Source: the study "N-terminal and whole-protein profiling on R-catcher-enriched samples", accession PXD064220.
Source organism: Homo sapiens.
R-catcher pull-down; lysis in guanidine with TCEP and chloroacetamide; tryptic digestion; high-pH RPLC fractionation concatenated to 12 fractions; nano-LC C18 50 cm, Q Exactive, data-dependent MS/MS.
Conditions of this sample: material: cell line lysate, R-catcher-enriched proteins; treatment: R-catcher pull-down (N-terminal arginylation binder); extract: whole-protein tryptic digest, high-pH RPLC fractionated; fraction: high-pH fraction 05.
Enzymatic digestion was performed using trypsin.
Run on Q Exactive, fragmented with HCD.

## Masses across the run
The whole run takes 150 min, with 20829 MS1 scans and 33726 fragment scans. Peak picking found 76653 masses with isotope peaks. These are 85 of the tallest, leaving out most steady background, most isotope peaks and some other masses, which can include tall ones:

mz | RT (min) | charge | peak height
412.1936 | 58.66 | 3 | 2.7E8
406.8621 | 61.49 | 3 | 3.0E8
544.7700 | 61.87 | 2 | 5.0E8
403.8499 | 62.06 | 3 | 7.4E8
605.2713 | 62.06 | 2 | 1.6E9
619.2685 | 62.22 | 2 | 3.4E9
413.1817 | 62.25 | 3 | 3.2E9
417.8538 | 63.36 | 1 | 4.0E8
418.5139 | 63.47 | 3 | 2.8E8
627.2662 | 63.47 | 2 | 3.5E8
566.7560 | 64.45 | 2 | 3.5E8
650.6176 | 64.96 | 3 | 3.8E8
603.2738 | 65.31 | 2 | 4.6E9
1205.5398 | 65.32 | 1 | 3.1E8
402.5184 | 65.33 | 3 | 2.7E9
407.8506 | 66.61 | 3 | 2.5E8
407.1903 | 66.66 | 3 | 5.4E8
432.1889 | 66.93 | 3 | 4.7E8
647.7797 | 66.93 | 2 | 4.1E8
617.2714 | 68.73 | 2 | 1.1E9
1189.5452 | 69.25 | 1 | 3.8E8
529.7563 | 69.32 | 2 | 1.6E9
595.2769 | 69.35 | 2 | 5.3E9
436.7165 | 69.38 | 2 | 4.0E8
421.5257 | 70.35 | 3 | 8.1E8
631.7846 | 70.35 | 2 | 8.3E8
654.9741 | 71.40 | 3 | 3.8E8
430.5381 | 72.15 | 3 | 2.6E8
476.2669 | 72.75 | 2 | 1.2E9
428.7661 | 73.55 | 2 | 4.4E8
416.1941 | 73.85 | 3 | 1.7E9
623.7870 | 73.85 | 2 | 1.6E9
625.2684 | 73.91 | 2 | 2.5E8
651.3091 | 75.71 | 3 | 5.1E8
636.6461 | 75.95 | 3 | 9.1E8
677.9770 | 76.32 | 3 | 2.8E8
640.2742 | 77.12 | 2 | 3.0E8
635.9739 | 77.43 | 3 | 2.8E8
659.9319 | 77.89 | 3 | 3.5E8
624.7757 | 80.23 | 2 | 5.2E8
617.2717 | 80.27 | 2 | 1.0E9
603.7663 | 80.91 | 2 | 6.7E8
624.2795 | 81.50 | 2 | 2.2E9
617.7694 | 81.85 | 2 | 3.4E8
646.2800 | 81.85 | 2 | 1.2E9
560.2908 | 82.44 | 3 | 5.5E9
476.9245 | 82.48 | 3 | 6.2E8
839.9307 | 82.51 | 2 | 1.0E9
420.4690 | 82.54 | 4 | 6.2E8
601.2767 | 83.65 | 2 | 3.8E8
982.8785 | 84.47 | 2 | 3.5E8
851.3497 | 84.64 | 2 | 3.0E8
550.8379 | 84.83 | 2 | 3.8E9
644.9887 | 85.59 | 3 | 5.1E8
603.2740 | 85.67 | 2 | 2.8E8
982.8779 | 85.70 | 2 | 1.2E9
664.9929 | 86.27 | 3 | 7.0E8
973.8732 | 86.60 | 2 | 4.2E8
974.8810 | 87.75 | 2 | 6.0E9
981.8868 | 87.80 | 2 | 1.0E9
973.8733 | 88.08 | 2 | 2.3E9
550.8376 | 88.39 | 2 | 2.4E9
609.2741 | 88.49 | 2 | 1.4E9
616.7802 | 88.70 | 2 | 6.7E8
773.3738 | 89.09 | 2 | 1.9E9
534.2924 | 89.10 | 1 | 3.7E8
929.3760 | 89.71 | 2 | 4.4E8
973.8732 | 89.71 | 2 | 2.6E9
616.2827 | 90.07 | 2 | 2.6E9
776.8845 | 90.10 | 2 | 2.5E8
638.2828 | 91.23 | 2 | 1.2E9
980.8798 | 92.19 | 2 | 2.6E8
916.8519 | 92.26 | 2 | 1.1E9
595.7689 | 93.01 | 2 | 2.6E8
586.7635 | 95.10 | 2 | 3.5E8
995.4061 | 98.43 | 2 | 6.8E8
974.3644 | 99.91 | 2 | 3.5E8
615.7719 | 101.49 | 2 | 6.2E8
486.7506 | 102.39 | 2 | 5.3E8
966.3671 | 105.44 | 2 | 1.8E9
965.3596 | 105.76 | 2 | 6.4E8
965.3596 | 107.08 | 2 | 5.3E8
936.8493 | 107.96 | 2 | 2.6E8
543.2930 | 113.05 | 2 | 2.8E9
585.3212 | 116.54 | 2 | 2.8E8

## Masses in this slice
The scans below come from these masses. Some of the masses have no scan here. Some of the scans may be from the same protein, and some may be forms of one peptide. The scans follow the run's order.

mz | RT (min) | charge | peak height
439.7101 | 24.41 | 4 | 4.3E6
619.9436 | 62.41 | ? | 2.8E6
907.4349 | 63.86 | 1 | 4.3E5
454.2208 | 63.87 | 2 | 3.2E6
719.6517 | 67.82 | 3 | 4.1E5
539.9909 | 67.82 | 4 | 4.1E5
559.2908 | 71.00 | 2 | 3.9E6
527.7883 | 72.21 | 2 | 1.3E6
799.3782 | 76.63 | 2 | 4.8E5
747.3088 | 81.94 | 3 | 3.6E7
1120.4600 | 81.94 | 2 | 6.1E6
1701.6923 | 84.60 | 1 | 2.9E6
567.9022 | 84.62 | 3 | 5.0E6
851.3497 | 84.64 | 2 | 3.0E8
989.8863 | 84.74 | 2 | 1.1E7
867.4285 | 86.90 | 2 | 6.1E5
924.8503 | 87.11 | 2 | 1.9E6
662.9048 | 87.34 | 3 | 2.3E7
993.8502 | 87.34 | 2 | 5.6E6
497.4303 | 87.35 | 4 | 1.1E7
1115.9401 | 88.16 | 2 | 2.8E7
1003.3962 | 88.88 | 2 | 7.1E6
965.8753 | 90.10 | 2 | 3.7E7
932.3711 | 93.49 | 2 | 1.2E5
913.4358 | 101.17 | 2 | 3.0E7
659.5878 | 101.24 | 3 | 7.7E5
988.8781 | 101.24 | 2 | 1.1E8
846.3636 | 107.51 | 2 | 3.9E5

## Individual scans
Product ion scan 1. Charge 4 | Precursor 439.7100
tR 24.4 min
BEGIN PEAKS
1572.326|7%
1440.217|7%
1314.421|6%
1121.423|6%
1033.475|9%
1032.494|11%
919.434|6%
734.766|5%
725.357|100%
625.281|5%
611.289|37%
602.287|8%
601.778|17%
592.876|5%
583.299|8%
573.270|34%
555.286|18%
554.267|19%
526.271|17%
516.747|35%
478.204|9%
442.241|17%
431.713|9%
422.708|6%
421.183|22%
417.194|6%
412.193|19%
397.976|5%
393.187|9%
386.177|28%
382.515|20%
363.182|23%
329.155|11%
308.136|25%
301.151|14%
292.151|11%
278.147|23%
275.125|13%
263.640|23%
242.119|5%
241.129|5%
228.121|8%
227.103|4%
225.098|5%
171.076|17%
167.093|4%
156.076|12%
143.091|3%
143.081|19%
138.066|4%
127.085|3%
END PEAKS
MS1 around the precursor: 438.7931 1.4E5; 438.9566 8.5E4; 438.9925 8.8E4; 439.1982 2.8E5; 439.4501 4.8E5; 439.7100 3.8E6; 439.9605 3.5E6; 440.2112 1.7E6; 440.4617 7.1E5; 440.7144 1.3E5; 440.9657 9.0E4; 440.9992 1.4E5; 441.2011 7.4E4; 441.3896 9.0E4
Ion assignments:
442.241,y4
555.286,y5 +P[Oxidation]
278.147,y5 2+
725.357,y7 +P[Oxidation]G
363.182,y7 2+
431.713,y8 2+ +H
919.434,y9 +G
1032.494,y10 +P[Oxidation]
516.747,y10 2+
573.270,y11 2+ +P[Oxidation]
382.515,y11 3+
601.778,y12 2+ +G
329.155,b3 +GDR
386.177,b4 +G
242.119,b5 2+ +P
554.267,b6 +A
611.289,b7 +G
156.076,b3-H2O 2+
526.271,a6
583.299,a7
143.081,internal GP[Oxidation]-CO
171.076,internal GP[Oxidation]
227.103,internal P[Oxidation]P[Oxidation]
308.136,internal P[Oxidation]GH
421.183,internal P[Oxidation]P[Oxidation]GH
478.204,internal P[Oxidation]GHP[Oxidation]G
Likeliest peptide: GDRGPAGP[Oxidation]P[Oxidation]GHP[Oxidation]GP[Oxidation]P[Oxidation]GPR, probability 0.70
Source protein: Collagen alpha-1(XVII) chain (COL17A1, Q9UMD9), if the peptide is right

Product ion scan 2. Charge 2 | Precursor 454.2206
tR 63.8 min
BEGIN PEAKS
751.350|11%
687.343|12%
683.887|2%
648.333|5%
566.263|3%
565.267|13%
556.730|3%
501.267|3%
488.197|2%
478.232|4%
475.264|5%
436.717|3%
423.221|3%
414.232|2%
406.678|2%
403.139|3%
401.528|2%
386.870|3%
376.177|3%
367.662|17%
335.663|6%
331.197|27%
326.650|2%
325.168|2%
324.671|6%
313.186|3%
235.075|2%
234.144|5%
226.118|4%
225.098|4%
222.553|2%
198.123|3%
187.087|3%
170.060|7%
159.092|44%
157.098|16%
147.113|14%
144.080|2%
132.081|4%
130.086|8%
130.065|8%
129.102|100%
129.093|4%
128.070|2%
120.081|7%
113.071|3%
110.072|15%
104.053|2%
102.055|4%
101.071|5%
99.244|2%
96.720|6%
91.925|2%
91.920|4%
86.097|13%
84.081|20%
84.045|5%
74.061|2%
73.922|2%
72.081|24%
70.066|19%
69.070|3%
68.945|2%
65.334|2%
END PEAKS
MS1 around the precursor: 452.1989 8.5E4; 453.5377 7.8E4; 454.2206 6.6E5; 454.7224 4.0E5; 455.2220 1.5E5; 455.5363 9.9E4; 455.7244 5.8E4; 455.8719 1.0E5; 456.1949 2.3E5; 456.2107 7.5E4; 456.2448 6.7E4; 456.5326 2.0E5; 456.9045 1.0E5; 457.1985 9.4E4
Ion assignments:
147.113,y1 +K
234.144,y2 +S
331.197,y3 +P
478.232,y4 +M[Oxidation]
565.267,y5 +S
751.350,y6 +W
376.177,y6 2+
157.098,b2 +GV
130.086,y1-NH3
313.186,y3-H2O
414.232,y4-CH4SO
501.267,y5-CH4SO
687.343,y6-CH4SO
367.662,y6-NH3 2+
325.168,b3-H2O
129.102,a2
235.075,internal SM[Oxidation]
70.066,imm(P)
72.081,imm(V)
84.081,imm(K-NH3)
104.053,imm(M)
159.092,imm(W)
Likeliest peptide: GVWSM[Oxidation]PSK, probability 0.99
Source protein: Palmitoyl-protein thioesterase ABHD10, mitochondrial (ABHD10, Q9NUJ1)

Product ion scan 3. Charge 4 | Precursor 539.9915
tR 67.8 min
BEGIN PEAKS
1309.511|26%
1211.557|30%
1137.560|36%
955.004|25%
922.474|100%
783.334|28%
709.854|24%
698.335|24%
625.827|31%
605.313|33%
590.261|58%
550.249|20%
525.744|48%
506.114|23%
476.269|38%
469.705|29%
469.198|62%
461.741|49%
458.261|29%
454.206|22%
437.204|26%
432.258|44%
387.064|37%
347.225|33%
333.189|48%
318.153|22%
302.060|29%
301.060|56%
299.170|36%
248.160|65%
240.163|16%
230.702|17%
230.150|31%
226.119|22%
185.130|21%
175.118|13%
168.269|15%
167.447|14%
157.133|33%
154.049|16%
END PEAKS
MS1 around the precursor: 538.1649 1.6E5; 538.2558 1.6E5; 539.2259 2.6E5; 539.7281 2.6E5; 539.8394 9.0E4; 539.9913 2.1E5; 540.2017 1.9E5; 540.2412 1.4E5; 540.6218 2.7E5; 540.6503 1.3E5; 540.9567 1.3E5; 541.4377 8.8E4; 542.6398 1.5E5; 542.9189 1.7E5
Ion assignments:
248.160,y2 +TK
347.225,y3 +V
476.269,y4 +E
605.313,y5 +E
469.198,b8 2+
525.744,b9 2+ +L
590.261,b10 2+ +E
230.150,y2-H2O
458.261,y4-H2O
Likeliest peptide: SM[Oxidation]HNVTHNLEEDEEEVTK, probability 0.90
Source protein: Protein FAM83B (FAM83B, Q5T0W9)

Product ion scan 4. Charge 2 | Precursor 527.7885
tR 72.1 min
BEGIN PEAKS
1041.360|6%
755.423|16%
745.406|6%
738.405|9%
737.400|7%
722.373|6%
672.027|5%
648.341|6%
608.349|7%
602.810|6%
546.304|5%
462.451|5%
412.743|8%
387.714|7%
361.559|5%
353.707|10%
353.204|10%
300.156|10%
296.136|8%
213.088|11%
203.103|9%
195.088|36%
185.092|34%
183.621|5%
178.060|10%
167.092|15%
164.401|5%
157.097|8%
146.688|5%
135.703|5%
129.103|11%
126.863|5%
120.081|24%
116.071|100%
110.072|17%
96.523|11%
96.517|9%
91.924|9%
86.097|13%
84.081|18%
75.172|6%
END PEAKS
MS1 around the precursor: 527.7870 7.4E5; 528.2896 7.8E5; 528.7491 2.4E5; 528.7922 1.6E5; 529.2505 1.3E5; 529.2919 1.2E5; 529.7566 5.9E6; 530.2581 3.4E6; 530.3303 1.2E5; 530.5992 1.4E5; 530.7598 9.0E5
Ion assignments:
116.071,y1 +P
203.103,y2 +S
300.156,y3 +P
195.088,b2 +GH
296.136,b3 +T
608.349,b6 +KLA
755.423,b7 +F
185.092,y2-H2O
167.092,a2
84.081,imm(K-NH3)
86.097,imm(L/I)
110.072,imm(H)
120.081,imm(F)
Likeliest peptide: GHTKLAFPSP, probability 0.99
Source protein: Sequestosome-1 (SQSTM1, Q13501)

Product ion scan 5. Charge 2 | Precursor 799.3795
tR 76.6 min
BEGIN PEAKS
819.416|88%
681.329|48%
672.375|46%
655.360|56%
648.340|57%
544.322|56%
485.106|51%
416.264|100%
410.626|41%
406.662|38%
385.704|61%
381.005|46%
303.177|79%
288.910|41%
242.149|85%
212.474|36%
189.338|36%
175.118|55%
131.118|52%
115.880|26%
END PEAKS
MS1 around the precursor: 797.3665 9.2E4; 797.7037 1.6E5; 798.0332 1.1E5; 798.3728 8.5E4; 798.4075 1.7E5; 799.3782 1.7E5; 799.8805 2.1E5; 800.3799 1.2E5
Ion assignments:
175.118,y1 +R
303.177,y2 +Q
416.264,y3 +L
544.322,y4 +Q
672.375,y5 +Q
819.416,y6 +M[Oxidation]
242.149,b2 +IQ
655.360,y5-NH3
Likeliest peptide: IQM[Oxidation]DQFM[Oxidation]QQLQR, probability 0.99
Source protein: Laminin subunit gamma-2 (LAMC2, Q13753)

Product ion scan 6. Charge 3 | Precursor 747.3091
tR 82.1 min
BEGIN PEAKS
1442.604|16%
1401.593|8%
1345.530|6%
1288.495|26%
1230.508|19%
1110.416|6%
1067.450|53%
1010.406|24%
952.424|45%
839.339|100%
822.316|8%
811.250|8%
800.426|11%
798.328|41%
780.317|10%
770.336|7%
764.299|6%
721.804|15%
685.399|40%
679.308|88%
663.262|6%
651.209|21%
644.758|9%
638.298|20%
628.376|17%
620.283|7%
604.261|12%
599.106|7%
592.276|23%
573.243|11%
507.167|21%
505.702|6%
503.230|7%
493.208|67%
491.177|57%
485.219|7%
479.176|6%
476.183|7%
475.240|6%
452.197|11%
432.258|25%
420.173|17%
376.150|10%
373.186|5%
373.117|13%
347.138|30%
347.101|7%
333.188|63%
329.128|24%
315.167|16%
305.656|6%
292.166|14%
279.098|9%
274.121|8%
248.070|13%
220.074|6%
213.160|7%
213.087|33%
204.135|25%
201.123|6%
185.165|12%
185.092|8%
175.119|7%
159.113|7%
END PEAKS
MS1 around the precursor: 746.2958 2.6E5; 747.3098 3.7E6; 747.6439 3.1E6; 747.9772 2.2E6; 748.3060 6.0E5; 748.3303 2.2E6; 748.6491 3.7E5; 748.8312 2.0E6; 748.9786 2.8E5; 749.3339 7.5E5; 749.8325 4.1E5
Ion assignments:
204.135,y2 +GK
493.208,y4 +C[Carbamidomethyl]E
592.276,y5 +V
679.308,y6 +S
839.339,y7 +C[Carbamidomethyl]
420.173,y7 2+
952.424,y8 +L
1067.450,y9 +D
1230.508,y10 +Y
1345.530,y11 +D
1442.604,y12 +P
721.804,y12 2+
292.166,b2 +YK
452.197,b3 +C[Carbamidomethyl]
638.298,b5 +SV
798.328,b6 +C[Carbamidomethyl]
1010.406,b8 +PD
505.702,b8 2+
1288.495,b10 +YD
644.758,b10 2+
1401.593,b11 +L
315.167,y3-H2O
476.183,y4-NH3
822.316,y7-NH3
620.283,b5-H2O
780.317,b6-H2O
770.336,a6
185.092,internal PD-CO
213.087,internal PD
220.074,internal C[Carbamidomethyl]S-CO
248.070,internal C[Carbamidomethyl]S
274.121,internal LC[Carbamidomethyl]
279.098,internal DY
329.128,internal C[Carbamidomethyl]SV-H2O
347.101,internal C[Carbamidomethyl]EG
347.138,internal C[Carbamidomethyl]SV
373.117,internal C[Carbamidomethyl]PD
376.150,internal PDY
491.177,internal PDYD
507.167,internal C[Carbamidomethyl]SVC[Carbamidomethyl]
604.261,internal PDYDL
Likeliest peptide: YKC[Carbamidomethyl]SVC[Carbamidomethyl]PDYDLC[Carbamidomethyl]SVC[Carbamidomethyl]EGK, probability 0.99
Source protein: Sequestosome-1 (SQSTM1, Q13501)

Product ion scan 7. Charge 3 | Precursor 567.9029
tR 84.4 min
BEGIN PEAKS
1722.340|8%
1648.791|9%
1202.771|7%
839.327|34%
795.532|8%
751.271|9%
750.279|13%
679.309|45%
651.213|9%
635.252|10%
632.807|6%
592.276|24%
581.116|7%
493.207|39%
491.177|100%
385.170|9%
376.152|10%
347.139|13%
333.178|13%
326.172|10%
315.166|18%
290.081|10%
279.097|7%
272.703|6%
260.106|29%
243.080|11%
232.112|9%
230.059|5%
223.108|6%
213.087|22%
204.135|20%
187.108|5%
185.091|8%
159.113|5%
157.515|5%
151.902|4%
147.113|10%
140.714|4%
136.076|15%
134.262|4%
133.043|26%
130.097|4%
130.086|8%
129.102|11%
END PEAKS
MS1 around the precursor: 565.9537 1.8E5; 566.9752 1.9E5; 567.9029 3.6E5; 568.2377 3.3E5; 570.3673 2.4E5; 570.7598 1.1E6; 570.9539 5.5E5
Relative to scan 6, this peptide measures about 538.22 Da lighter. Shared peaks include that scan's y2, y4, y5 and y6. Moved by the same mass: that scan's b6 to 260.106 (b2 here), b10 to 750.279 (b6 here).
Ion assignments:
147.113,y1 +K
204.135,y2 +G
333.178,y3 +E
493.207,y4 +C[Carbamidomethyl]
592.276,y5 +V
679.309,y6 +S
260.106,b2 +VC[Carbamidomethyl]
635.252,b5 +PDY
750.279,b6 +D
129.102,y1-H2O
130.086,y1-NH3
187.108,y2-NH3
315.166,y3-H2O
232.112,a2
185.091,internal PD-CO
213.087,internal PD
279.097,internal DY
290.081,internal C[Carbamidomethyl]E
347.139,internal C[Carbamidomethyl]SV
376.152,internal PDY
491.177,internal PDYD
133.043,imm(C(cam))
136.076,imm(Y)
Likeliest peptide: VC[Carbamidomethyl]PDYDLC[Carbamidomethyl]SVC[Carbamidomethyl]EGK, probability 0.99
Source protein: Sequestosome-1 (SQSTM1, Q13501)

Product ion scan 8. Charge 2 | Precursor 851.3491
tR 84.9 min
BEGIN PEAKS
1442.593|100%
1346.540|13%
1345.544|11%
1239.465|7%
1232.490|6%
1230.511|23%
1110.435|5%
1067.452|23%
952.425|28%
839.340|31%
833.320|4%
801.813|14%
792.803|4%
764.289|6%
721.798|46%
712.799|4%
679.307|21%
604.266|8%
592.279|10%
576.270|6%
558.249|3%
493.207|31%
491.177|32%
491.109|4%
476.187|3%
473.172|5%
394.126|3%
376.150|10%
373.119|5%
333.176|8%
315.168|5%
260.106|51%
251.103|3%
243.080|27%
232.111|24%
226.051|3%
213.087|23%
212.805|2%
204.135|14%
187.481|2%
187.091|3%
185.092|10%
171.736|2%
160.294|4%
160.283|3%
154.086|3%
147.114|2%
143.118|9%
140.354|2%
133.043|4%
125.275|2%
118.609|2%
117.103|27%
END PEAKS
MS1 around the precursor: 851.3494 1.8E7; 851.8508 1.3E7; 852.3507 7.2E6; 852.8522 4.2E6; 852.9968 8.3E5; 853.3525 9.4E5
Same neutral mass as scan 7, at another charge and at about the same time. The peaks in common include scan 7's b2, y1, y2, y3, y4, y5 and y6.
Ion assignments:
147.114,y1 +K
204.135,y2 +G
333.176,y3 +E
493.207,y4 +C[Carbamidomethyl]
592.279,y5 +V
679.307,y6 +S
839.340,y7 +C[Carbamidomethyl]
952.425,y8 +L
1067.452,y9 +D
1230.511,y10 +Y
1345.544,y11 +D
1442.593,y12 +P
721.798,y12 2+
801.813,y13 2+ +C[Carbamidomethyl]
260.106,b2 +VC[Carbamidomethyl]
1110.435,b9
315.168,y3-H2O
476.187,y4-NH3
712.799,y12-H2O 2+
792.803,y13-H2O 2+
232.111,a2
185.092,internal PD-CO
213.087,internal PD
373.119,internal C[Carbamidomethyl]PD
376.150,internal PDY
394.126,internal DYD
491.177,internal PDYD
604.266,internal PDYDL
764.289,internal PDYDLC[Carbamidomethyl]
133.043,imm(C(cam))
1346.540,y11 iso1
Likeliest peptide: VC[Carbamidomethyl]PDYDLC[Carbamidomethyl]SVC[Carbamidomethyl]EGK, probability 0.99
Source protein: Sequestosome-1 (SQSTM1, Q13501)

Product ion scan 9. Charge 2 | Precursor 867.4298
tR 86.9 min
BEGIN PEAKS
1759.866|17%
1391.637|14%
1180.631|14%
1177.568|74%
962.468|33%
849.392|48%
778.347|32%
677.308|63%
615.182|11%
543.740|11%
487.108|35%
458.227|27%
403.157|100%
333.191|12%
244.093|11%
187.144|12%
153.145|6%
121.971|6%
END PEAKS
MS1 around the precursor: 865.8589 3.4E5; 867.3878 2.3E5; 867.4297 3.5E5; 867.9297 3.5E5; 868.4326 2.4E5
Ion assignments:
333.191,y3 +SAR
677.308,y6 +PC[Carbamidomethyl]S
778.347,y7 +T
849.392,y8 +A
962.468,y9 +L
1177.568,y12 +GSA
1391.637,y14 +DV
458.227,b4
187.144,a2
244.093,internal QD
Likeliest peptide: TLQDVGSALATPC[Carbamidomethyl]SSAR, probability 0.99
Source protein: Corrinoid adenosyltransferase MMAB (MMAB, Q96EY8)

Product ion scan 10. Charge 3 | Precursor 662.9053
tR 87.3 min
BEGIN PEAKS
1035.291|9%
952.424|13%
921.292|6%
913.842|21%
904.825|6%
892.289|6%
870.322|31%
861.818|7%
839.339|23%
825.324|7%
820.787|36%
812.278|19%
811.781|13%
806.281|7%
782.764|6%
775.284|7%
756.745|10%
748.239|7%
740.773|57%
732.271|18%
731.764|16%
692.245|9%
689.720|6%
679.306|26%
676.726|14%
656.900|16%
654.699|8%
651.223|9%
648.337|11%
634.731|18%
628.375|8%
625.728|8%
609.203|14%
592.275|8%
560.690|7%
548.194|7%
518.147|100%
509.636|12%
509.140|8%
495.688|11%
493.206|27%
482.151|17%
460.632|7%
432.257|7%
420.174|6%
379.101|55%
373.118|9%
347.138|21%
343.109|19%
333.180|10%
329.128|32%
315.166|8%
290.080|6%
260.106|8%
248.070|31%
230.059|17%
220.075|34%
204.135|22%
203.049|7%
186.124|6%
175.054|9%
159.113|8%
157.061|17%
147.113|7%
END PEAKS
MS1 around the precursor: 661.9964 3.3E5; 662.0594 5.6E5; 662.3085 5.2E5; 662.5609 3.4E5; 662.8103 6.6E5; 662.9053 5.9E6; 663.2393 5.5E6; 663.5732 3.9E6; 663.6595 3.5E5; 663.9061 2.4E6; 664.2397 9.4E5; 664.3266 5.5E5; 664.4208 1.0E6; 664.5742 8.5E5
Against scan 6, this peptide measures about 253.21 Da lighter. Recurring here: scan 6's y2, y4, y5, y6, y7, y7 2+ and y8. Shifted by that mass: scan 6's b10 to 1035.291 (b8 here).
Ion assignments:
147.113,y1 +K
204.135,y2 +G
333.180,y3 +E
493.206,y4 +C[Carbamidomethyl]
592.275,y5 +V
679.306,y6 +S
839.339,y7 +C[Carbamidomethyl]
420.174,y7 2+
952.424,y8 +L
634.731,y10 2+ +YD[Cation:Ca]
692.245,y11 2+ +D
740.773,y12 2+ +P
820.787,y13 2+ +C[Carbamidomethyl]
870.322,y14 2+ +V
913.842,y15 2+ +S
248.070,b2 +C[Carbamidomethyl]S
347.138,b3 +V
1035.291,b8
186.124,y2-H2O
315.166,y3-H2O
625.728,y10-H2O 2+
731.764,y12-H2O 2+
732.271,y12-NH3 2+
811.781,y13-H2O 2+
812.278,y13-NH3 2+
861.818,y14-NH3 2+
904.825,y15-H2O 2+
230.059,b2-H2O
329.128,b3-H2O
220.075,a2
656.900,precursor-H2O 3+
260.106,internal VC[Carbamidomethyl]
290.080,internal C[Carbamidomethyl]E
373.118,internal C[Carbamidomethyl]PD
Likeliest peptide: C[Carbamidomethyl]SVC[Carbamidomethyl]PDYDLC[Carbamidomethyl]SVC[Carbamidomethyl]EGK with a calcium ion in place of two protons (+37.947 Da) (unlocalised), probability 0.90
Source protein: Sequestosome-1 (SQSTM1, Q13501)

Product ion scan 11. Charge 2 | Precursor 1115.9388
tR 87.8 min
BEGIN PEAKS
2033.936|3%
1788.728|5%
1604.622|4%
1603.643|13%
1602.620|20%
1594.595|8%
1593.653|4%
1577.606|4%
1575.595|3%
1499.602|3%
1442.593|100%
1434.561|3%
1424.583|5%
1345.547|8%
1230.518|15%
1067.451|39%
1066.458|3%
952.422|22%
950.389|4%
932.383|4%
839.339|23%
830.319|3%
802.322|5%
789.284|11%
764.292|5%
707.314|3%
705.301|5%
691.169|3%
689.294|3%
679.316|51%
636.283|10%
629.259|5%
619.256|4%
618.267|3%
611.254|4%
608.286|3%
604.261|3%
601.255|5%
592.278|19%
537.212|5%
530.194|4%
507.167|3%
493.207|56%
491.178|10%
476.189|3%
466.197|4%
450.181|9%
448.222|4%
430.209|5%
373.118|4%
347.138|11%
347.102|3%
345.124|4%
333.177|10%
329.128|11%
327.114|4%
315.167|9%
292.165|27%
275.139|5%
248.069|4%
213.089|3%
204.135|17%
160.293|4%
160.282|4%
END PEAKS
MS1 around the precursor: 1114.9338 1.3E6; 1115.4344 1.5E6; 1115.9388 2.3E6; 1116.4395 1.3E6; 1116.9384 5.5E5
Compared with scan 6, the neutral mass is about 9.04 Da lighter. Shared peaks include that scan's y5, y6, y7, y8, y9, y10, y11 and y12. Moved by the same mass: scan 6's b5 to 629.259, b6 to 789.284.
Ion assignments:
204.135,y2 +GK
333.177,y3 +E
493.207,y4 +C[Carbamidomethyl]
592.278,y5 +V
679.316,y6 +S
839.339,y7 +C[Carbamidomethyl]
952.422,y8 +L
1067.451,y9 +D
1230.518,y10 +Y
1345.547,y11 +D
1442.593,y12 +P
1602.620,y13 +C[Carbamidomethyl]
1788.728,y15 +SV
292.165,b2 +YK
530.194,b4 +C[Trioxidation]S
629.259,b5 +V
789.284,b6 +C[Carbamidomethyl]
315.167,y3-H2O
1424.583,y12-H2O
275.139,b2-NH3
611.254,b5-H2O
213.089,internal PD
248.069,internal C[Carbamidomethyl]S
329.128,internal SVC[Carbamidomethyl]-H2O
347.102,internal C[Carbamidomethyl]EG
347.138,internal SVC[Carbamidomethyl]
373.118,internal C[Carbamidomethyl]PD
466.197,internal KC[Trioxidation]SV
491.178,internal PDYD
507.167,internal C[Carbamidomethyl]SVC[Carbamidomethyl]
604.261,internal PDYDL
764.292,internal PDYDLC[Carbamidomethyl]
Likeliest peptide: YKC[Trioxidation]SVC[Carbamidomethyl]PDYDLC[Carbamidomethyl]SVC[Carbamidomethyl]EGK, probability 0.90
Source protein: Sequestosome-1 (SQSTM1, Q13501)

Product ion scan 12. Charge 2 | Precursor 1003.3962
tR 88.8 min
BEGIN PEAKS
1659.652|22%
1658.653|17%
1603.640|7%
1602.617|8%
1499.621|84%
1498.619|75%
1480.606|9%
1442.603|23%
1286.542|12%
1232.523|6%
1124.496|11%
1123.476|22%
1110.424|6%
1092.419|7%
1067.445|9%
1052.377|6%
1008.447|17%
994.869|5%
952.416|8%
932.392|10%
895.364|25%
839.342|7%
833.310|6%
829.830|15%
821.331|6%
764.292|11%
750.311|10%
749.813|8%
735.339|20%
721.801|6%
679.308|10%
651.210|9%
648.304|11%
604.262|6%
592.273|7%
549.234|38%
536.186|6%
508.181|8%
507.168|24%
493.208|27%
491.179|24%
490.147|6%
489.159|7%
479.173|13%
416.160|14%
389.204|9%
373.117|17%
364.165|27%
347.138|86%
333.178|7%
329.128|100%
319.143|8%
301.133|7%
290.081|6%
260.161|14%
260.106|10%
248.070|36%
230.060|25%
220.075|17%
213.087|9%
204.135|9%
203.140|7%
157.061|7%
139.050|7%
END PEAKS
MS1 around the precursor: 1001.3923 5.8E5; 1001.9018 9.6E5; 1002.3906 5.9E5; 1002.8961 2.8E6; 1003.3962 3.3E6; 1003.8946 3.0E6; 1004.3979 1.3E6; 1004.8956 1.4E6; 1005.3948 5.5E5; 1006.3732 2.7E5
Ion assignments:
1499.621,y13
750.311,y13 2+
1659.652,y14 +C[Carbamidomethyl]
347.138,b3 +VSC[Carbamidomethyl]
507.168,b4 +C[Carbamidomethyl]
821.331,y14-H2O 2+
329.128,b3-H2O
489.159,b4-H2O
319.143,a3
479.173,a4
994.869,precursor-NH3 2+
Likeliest peptide: VSC[Carbamidomethyl]C[Carbamidomethyl]AHC[Carbamidomethyl]PNEPSTSPM[Oxidation]R, probability 0.40
Source protein: Meiosis regulator and mRNA stability factor 1 (MARF1, Q9Y4F3), if the peptide is right

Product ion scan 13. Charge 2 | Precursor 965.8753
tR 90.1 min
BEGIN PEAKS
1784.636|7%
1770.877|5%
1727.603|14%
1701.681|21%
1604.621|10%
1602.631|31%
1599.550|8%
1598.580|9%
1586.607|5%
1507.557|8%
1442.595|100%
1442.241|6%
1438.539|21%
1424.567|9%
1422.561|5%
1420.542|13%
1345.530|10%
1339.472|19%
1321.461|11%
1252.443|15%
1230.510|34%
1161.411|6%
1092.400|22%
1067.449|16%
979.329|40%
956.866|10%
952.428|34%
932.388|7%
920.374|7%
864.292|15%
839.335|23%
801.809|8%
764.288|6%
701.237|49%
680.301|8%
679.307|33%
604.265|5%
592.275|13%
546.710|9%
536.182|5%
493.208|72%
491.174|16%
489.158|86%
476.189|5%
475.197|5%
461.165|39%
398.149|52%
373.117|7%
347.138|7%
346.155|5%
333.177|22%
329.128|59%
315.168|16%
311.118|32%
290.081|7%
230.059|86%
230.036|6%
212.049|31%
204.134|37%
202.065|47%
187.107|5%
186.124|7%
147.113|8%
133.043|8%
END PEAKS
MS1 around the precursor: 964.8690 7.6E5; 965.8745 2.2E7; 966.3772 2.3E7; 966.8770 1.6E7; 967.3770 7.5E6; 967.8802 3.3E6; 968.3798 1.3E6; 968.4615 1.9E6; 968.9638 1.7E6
Against scan 10, this peptide measures about 55.96 Da lighter. Recurring here: scan 10's y1, y2, y3, y4, y5, y6, y7 and y8. Moved by the same mass: that scan's b8 to 979.329.
Ion assignments:
147.113,y1 +K
204.134,y2 +G
333.177,y3 +E
493.208,y4 +C[Carbamidomethyl]
592.275,y5 +V
679.307,y6 +S
839.335,y7 +C[Carbamidomethyl]
952.428,y8 +L
1067.449,y9 +D
1230.510,y10 +Y
1345.530,y11 +D
1442.595,y12 +P
1602.631,y13 +C[Carbamidomethyl]
801.809,y13 2+
1701.681,y14 +V
230.059,b2 +C[Carbamidomethyl]S[Dehydrated]
329.128,b3 +V
489.158,b4 +C[Carbamidomethyl]
701.237,b6 +PD
864.292,b7 +Y
979.329,b8 +D
1092.400,b9 +L
1252.443,b10 +C[Carbamidomethyl]
1339.472,b11 +S
1438.539,b12 +V
1598.580,b13 +C[Carbamidomethyl]
1727.603,b14 +E
1784.636,b15 +G
186.124,y2-H2O
187.107,y2-NH3
315.168,y3-H2O
475.197,y4-H2O
1424.567,y12-H2O
212.049,b2-H2O
311.118,b3-H2O
1321.461,b11-H2O
1420.542,b12-H2O
133.043,a1
202.065,a2
461.165,a4
956.866,precursor-H2O 2+
290.081,internal C[Carbamidomethyl]E
347.138,internal C[Carbamidomethyl]SV
373.117,internal C[Carbamidomethyl]PD
491.174,internal PDYD
536.182,internal C[Carbamidomethyl]PDY
604.265,internal PDYDL
764.288,internal PDYDLC[Carbamidomethyl]
Likeliest peptide: C[Carbamidomethyl]S[Dehydrated]VC[Carbamidomethyl]PDYDLC[Carbamidomethyl]SVC[Carbamidomethyl]EGK, probability 0.90
Source protein: Sequestosome-1 (SQSTM1, Q13501)

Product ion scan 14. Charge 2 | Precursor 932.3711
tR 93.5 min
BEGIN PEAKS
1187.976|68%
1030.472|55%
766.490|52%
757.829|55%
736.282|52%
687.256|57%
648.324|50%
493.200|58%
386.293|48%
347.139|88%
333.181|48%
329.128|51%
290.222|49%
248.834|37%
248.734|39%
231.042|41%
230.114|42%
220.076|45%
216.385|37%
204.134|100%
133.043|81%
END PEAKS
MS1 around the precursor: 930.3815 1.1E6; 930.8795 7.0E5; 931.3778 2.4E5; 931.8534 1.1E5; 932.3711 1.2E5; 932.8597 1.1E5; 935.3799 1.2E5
Ion assignments:
204.134,y2 +GK
493.200,y4 +EC[Carbamidomethyl]
347.139,b3 +SQM
329.128,b3-H2O
133.043,imm(C(cam))
Likeliest peptide: SQMEM[Oxidation]KPFEC[Carbamidomethyl]SEC[Carbamidomethyl]GK, probability 0.55 or SQM[Oxidation]EMKPFEC[Carbamidomethyl]SEC[Carbamidomethyl]GK, probability 0.05
Too few site-determining ions to place the modification firmly.
Source protein: RB-associated KRAB zinc finger protein (RBAK, Q9NYW8), if the peptide is right

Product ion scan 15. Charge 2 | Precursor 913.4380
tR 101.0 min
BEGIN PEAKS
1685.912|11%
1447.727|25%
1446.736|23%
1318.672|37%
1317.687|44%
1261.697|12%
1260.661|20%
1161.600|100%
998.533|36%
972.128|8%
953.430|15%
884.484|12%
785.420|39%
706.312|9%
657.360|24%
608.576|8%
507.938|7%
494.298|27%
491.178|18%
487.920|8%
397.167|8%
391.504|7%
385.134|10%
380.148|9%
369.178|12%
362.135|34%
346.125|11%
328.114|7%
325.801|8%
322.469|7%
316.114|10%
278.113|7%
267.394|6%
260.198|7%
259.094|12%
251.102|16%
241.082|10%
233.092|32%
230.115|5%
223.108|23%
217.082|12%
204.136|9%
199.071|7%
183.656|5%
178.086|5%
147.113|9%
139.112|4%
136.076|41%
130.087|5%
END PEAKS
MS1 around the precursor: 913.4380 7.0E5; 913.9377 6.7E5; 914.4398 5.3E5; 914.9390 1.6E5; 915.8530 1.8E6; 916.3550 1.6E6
Ion assignments:
147.113,y1 +K
260.198,y2 +I
494.298,y4 +SF
657.360,y5 +Y
785.420,y6 +Q
884.484,y7 +V
998.533,y8 +N
1161.600,y9 +Y
1260.661,y10 +V
1317.687,y11 +G
1446.736,y12 +E
251.102,b2 +YS
380.148,b3 +E
130.087,y1-NH3
233.092,b2-H2O
362.135,b3-H2O
491.178,b4-H2O
223.108,a2
199.071,internal SE-H2O
217.082,internal SE
241.082,internal EE-H2O
259.094,internal EE
278.113,internal YN
316.114,internal EEG
328.114,internal SEE-H2O
346.125,internal SEE
136.076,imm(Y)
1447.727,y12 iso1
Likeliest peptide: YSEEGVYNVQYSFIK, probability 0.99
Source protein: Palmitoyl-protein thioesterase ABHD10, mitochondrial (ABHD10, Q9NUJ1)

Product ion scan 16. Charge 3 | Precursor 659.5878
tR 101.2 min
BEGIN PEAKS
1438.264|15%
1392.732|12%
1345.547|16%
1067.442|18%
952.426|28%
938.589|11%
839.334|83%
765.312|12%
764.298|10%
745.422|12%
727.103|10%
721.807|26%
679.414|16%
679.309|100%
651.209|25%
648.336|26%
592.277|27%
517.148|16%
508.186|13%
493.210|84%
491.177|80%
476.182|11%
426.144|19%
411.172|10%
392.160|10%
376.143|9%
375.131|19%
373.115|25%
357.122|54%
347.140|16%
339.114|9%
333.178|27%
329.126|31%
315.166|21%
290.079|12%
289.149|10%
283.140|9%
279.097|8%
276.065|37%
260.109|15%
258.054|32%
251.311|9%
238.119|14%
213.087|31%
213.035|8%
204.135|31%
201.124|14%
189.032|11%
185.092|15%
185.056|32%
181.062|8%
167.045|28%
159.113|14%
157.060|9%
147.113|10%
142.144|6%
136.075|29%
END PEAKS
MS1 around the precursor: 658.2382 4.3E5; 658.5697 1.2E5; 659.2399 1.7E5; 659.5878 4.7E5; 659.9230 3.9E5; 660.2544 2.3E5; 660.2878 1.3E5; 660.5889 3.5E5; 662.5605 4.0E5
Compared with scan 10, the neutral mass is about 9.95 Da lighter. Shared peaks include scan 10's y1, y2, y3, y4, y5, y6, y7 and y8.
Ion assignments:
147.113,y1 +K
204.135,y2 +G
333.178,y3 +E
493.210,y4 +C[Carbamidomethyl]
592.277,y5 +V
679.309,y6 +S
839.334,y7 +C[Carbamidomethyl]
952.426,y8 +L
1067.442,y9 +D
1345.547,y11 +DY
721.807,y12 2+ +P
189.032,b1 +[Formyl]-C[Carbamidomethyl]
276.065,b2 +S
375.131,b3 +V
315.166,y3-H2O
476.182,y4-NH3
411.172,y7-H2O 2+
258.054,b2-H2O
357.122,b3-H2O
517.148,b4-H2O
347.140,a3
185.092,internal PD-CO
213.087,internal PD
260.109,internal VC[Carbamidomethyl]
279.097,internal DY
290.079,internal C[Carbamidomethyl]E
373.115,internal C[Carbamidomethyl]PD
491.177,internal PDYD
764.298,internal PDYDLC[Carbamidomethyl]
136.075,imm(Y)
Likeliest peptide: [Formyl]-C[Carbamidomethyl]SVC[Carbamidomethyl]PDYDLC[Carbamidomethyl]SVC[Carbamidomethyl]EGK, probability 0.85
Source protein: Sequestosome-1 (SQSTM1, Q13501)

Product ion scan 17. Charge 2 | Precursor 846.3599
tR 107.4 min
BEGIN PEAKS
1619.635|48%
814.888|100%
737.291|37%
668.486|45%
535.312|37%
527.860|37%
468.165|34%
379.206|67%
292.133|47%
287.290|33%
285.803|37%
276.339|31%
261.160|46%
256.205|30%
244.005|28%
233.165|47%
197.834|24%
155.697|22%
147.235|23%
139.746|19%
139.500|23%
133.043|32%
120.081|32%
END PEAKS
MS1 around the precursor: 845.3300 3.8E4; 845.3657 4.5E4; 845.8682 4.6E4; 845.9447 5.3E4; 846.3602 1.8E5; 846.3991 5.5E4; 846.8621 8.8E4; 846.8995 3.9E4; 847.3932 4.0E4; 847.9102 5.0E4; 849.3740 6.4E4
Ion assignments:
292.133,y2 +C[Carbamidomethyl]L
261.160,b2 +LF
233.165,a2
120.081,imm(F)
133.043,imm(C(cam))
Likeliest peptide: LFYEEDEAGSATSC[Carbamidomethyl]L, probability 0.60
Source protein: Tumor necrosis factor receptor superfamily member 10D (TNFRSF10D, Q9UBN6), if the peptide is right

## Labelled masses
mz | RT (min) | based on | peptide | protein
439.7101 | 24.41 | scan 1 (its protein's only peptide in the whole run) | GDRGPAGP[Oxidation]P[Oxidation]GHP[Oxidation]GP[Oxidation]P[Oxidation]GPR (uncertain) | COL17A1, if the peptide is right (rests on one peptide)
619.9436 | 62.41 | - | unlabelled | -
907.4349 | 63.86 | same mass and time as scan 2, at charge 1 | GVWSM[Oxidation]PSK | ABHD10
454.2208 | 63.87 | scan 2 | GVWSM[Oxidation]PSK | ABHD10
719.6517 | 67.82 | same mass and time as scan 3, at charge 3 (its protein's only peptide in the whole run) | SM[Oxidation]HNVTHNLEEDEEEVTK | FAM83B (rests on one peptide)
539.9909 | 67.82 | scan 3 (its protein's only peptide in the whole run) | SM[Oxidation]HNVTHNLEEDEEEVTK | FAM83B (rests on one peptide)
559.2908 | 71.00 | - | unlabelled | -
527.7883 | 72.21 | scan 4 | GHTKLAFPSP | SQSTM1
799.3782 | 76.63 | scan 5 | IQM[Oxidation]DQFM[Oxidation]QQLQR | LAMC2
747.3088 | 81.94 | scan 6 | YKC[Carbamidomethyl]SVC[Carbamidomethyl]PDYDLC[Carbamidomethyl]SVC[Carbamidomethyl]EGK | SQSTM1
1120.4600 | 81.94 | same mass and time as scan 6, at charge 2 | YKC[Carbamidomethyl]SVC[Carbamidomethyl]PDYDLC[Carbamidomethyl]SVC[Carbamidomethyl]EGK | SQSTM1
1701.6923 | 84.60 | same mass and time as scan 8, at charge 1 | VC[Carbamidomethyl]PDYDLC[Carbamidomethyl]SVC[Carbamidomethyl]EGK | SQSTM1
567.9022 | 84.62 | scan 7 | VC[Carbamidomethyl]PDYDLC[Carbamidomethyl]SVC[Carbamidomethyl]EGK | SQSTM1
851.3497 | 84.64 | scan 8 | VC[Carbamidomethyl]PDYDLC[Carbamidomethyl]SVC[Carbamidomethyl]EGK | SQSTM1
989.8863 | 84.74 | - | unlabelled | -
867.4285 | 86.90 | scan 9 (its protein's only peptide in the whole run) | TLQDVGSALATPC[Carbamidomethyl]SSAR | MMAB (rests on one peptide)
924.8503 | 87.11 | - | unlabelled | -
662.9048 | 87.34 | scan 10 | C[Carbamidomethyl]SVC[Carbamidomethyl]PDYDLC[Carbamidomethyl]SVC[Carbamidomethyl]EGK and a calcium ion in place of two protons (+37.947 Da), position not fixed by the fragments | SQSTM1
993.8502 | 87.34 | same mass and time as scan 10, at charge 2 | C[Carbamidomethyl]SVC[Carbamidomethyl]PDYDLC[Carbamidomethyl]SVC[Carbamidomethyl]EGK + a calcium ion in place of two protons (+37.947 Da) (site open) | SQSTM1
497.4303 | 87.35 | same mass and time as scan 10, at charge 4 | C[Carbamidomethyl]SVC[Carbamidomethyl]PDYDLC[Carbamidomethyl]SVC[Carbamidomethyl]EGK + a calcium ion in place of two protons (+37.947 Da) (site open) | SQSTM1
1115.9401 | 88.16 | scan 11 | YKC[Trioxidation]SVC[Carbamidomethyl]PDYDLC[Carbamidomethyl]SVC[Carbamidomethyl]EGK | SQSTM1
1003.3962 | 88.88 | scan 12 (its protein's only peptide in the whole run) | VSC[Carbamidomethyl]C[Carbamidomethyl]AHC[Carbamidomethyl]PNEPSTSPM[Oxidation]R (only a guess) | MARF1, if the peptide is right (rests on one peptide)
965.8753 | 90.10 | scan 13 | C[Carbamidomethyl]S[Dehydrated]VC[Carbamidomethyl]PDYDLC[Carbamidomethyl]SVC[Carbamidomethyl]EGK | SQSTM1
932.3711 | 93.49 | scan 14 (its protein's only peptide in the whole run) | SQMEM[Oxidation]KPFEC[Carbamidomethyl]SEC[Carbamidomethyl]GK (uncertain) | RBAK, if the peptide is right (rests on one peptide)
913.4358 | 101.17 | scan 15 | YSEEGVYNVQYSFIK | ABHD10
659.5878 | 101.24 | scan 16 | [Formyl]-C[Carbamidomethyl]SVC[Carbamidomethyl]PDYDLC[Carbamidomethyl]SVC[Carbamidomethyl]EGK | SQSTM1
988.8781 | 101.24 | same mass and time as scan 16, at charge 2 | [Formyl]-C[Carbamidomethyl]SVC[Carbamidomethyl]PDYDLC[Carbamidomethyl]SVC[Carbamidomethyl]EGK | SQSTM1
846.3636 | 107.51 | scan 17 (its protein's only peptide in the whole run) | LFYEEDEAGSATSC[Carbamidomethyl]L (uncertain) | TNFRSF10D, if the peptide is right (rests on one peptide)

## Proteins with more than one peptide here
- Scans 2 and 15: 2 peptides of Palmitoyl-protein thioesterase ABHD10, mitochondrial (ABHD10, Q9NUJ1). These scans cover residues 201-223 of its 306 residues.
- Scans 4, 6, 7, 8, 10, 11, 13 and 16: 4 peptides of Sequestosome-1 (SQSTM1, Q13501). These scans cover residues 140-157 and 162-171 of its 440 residues.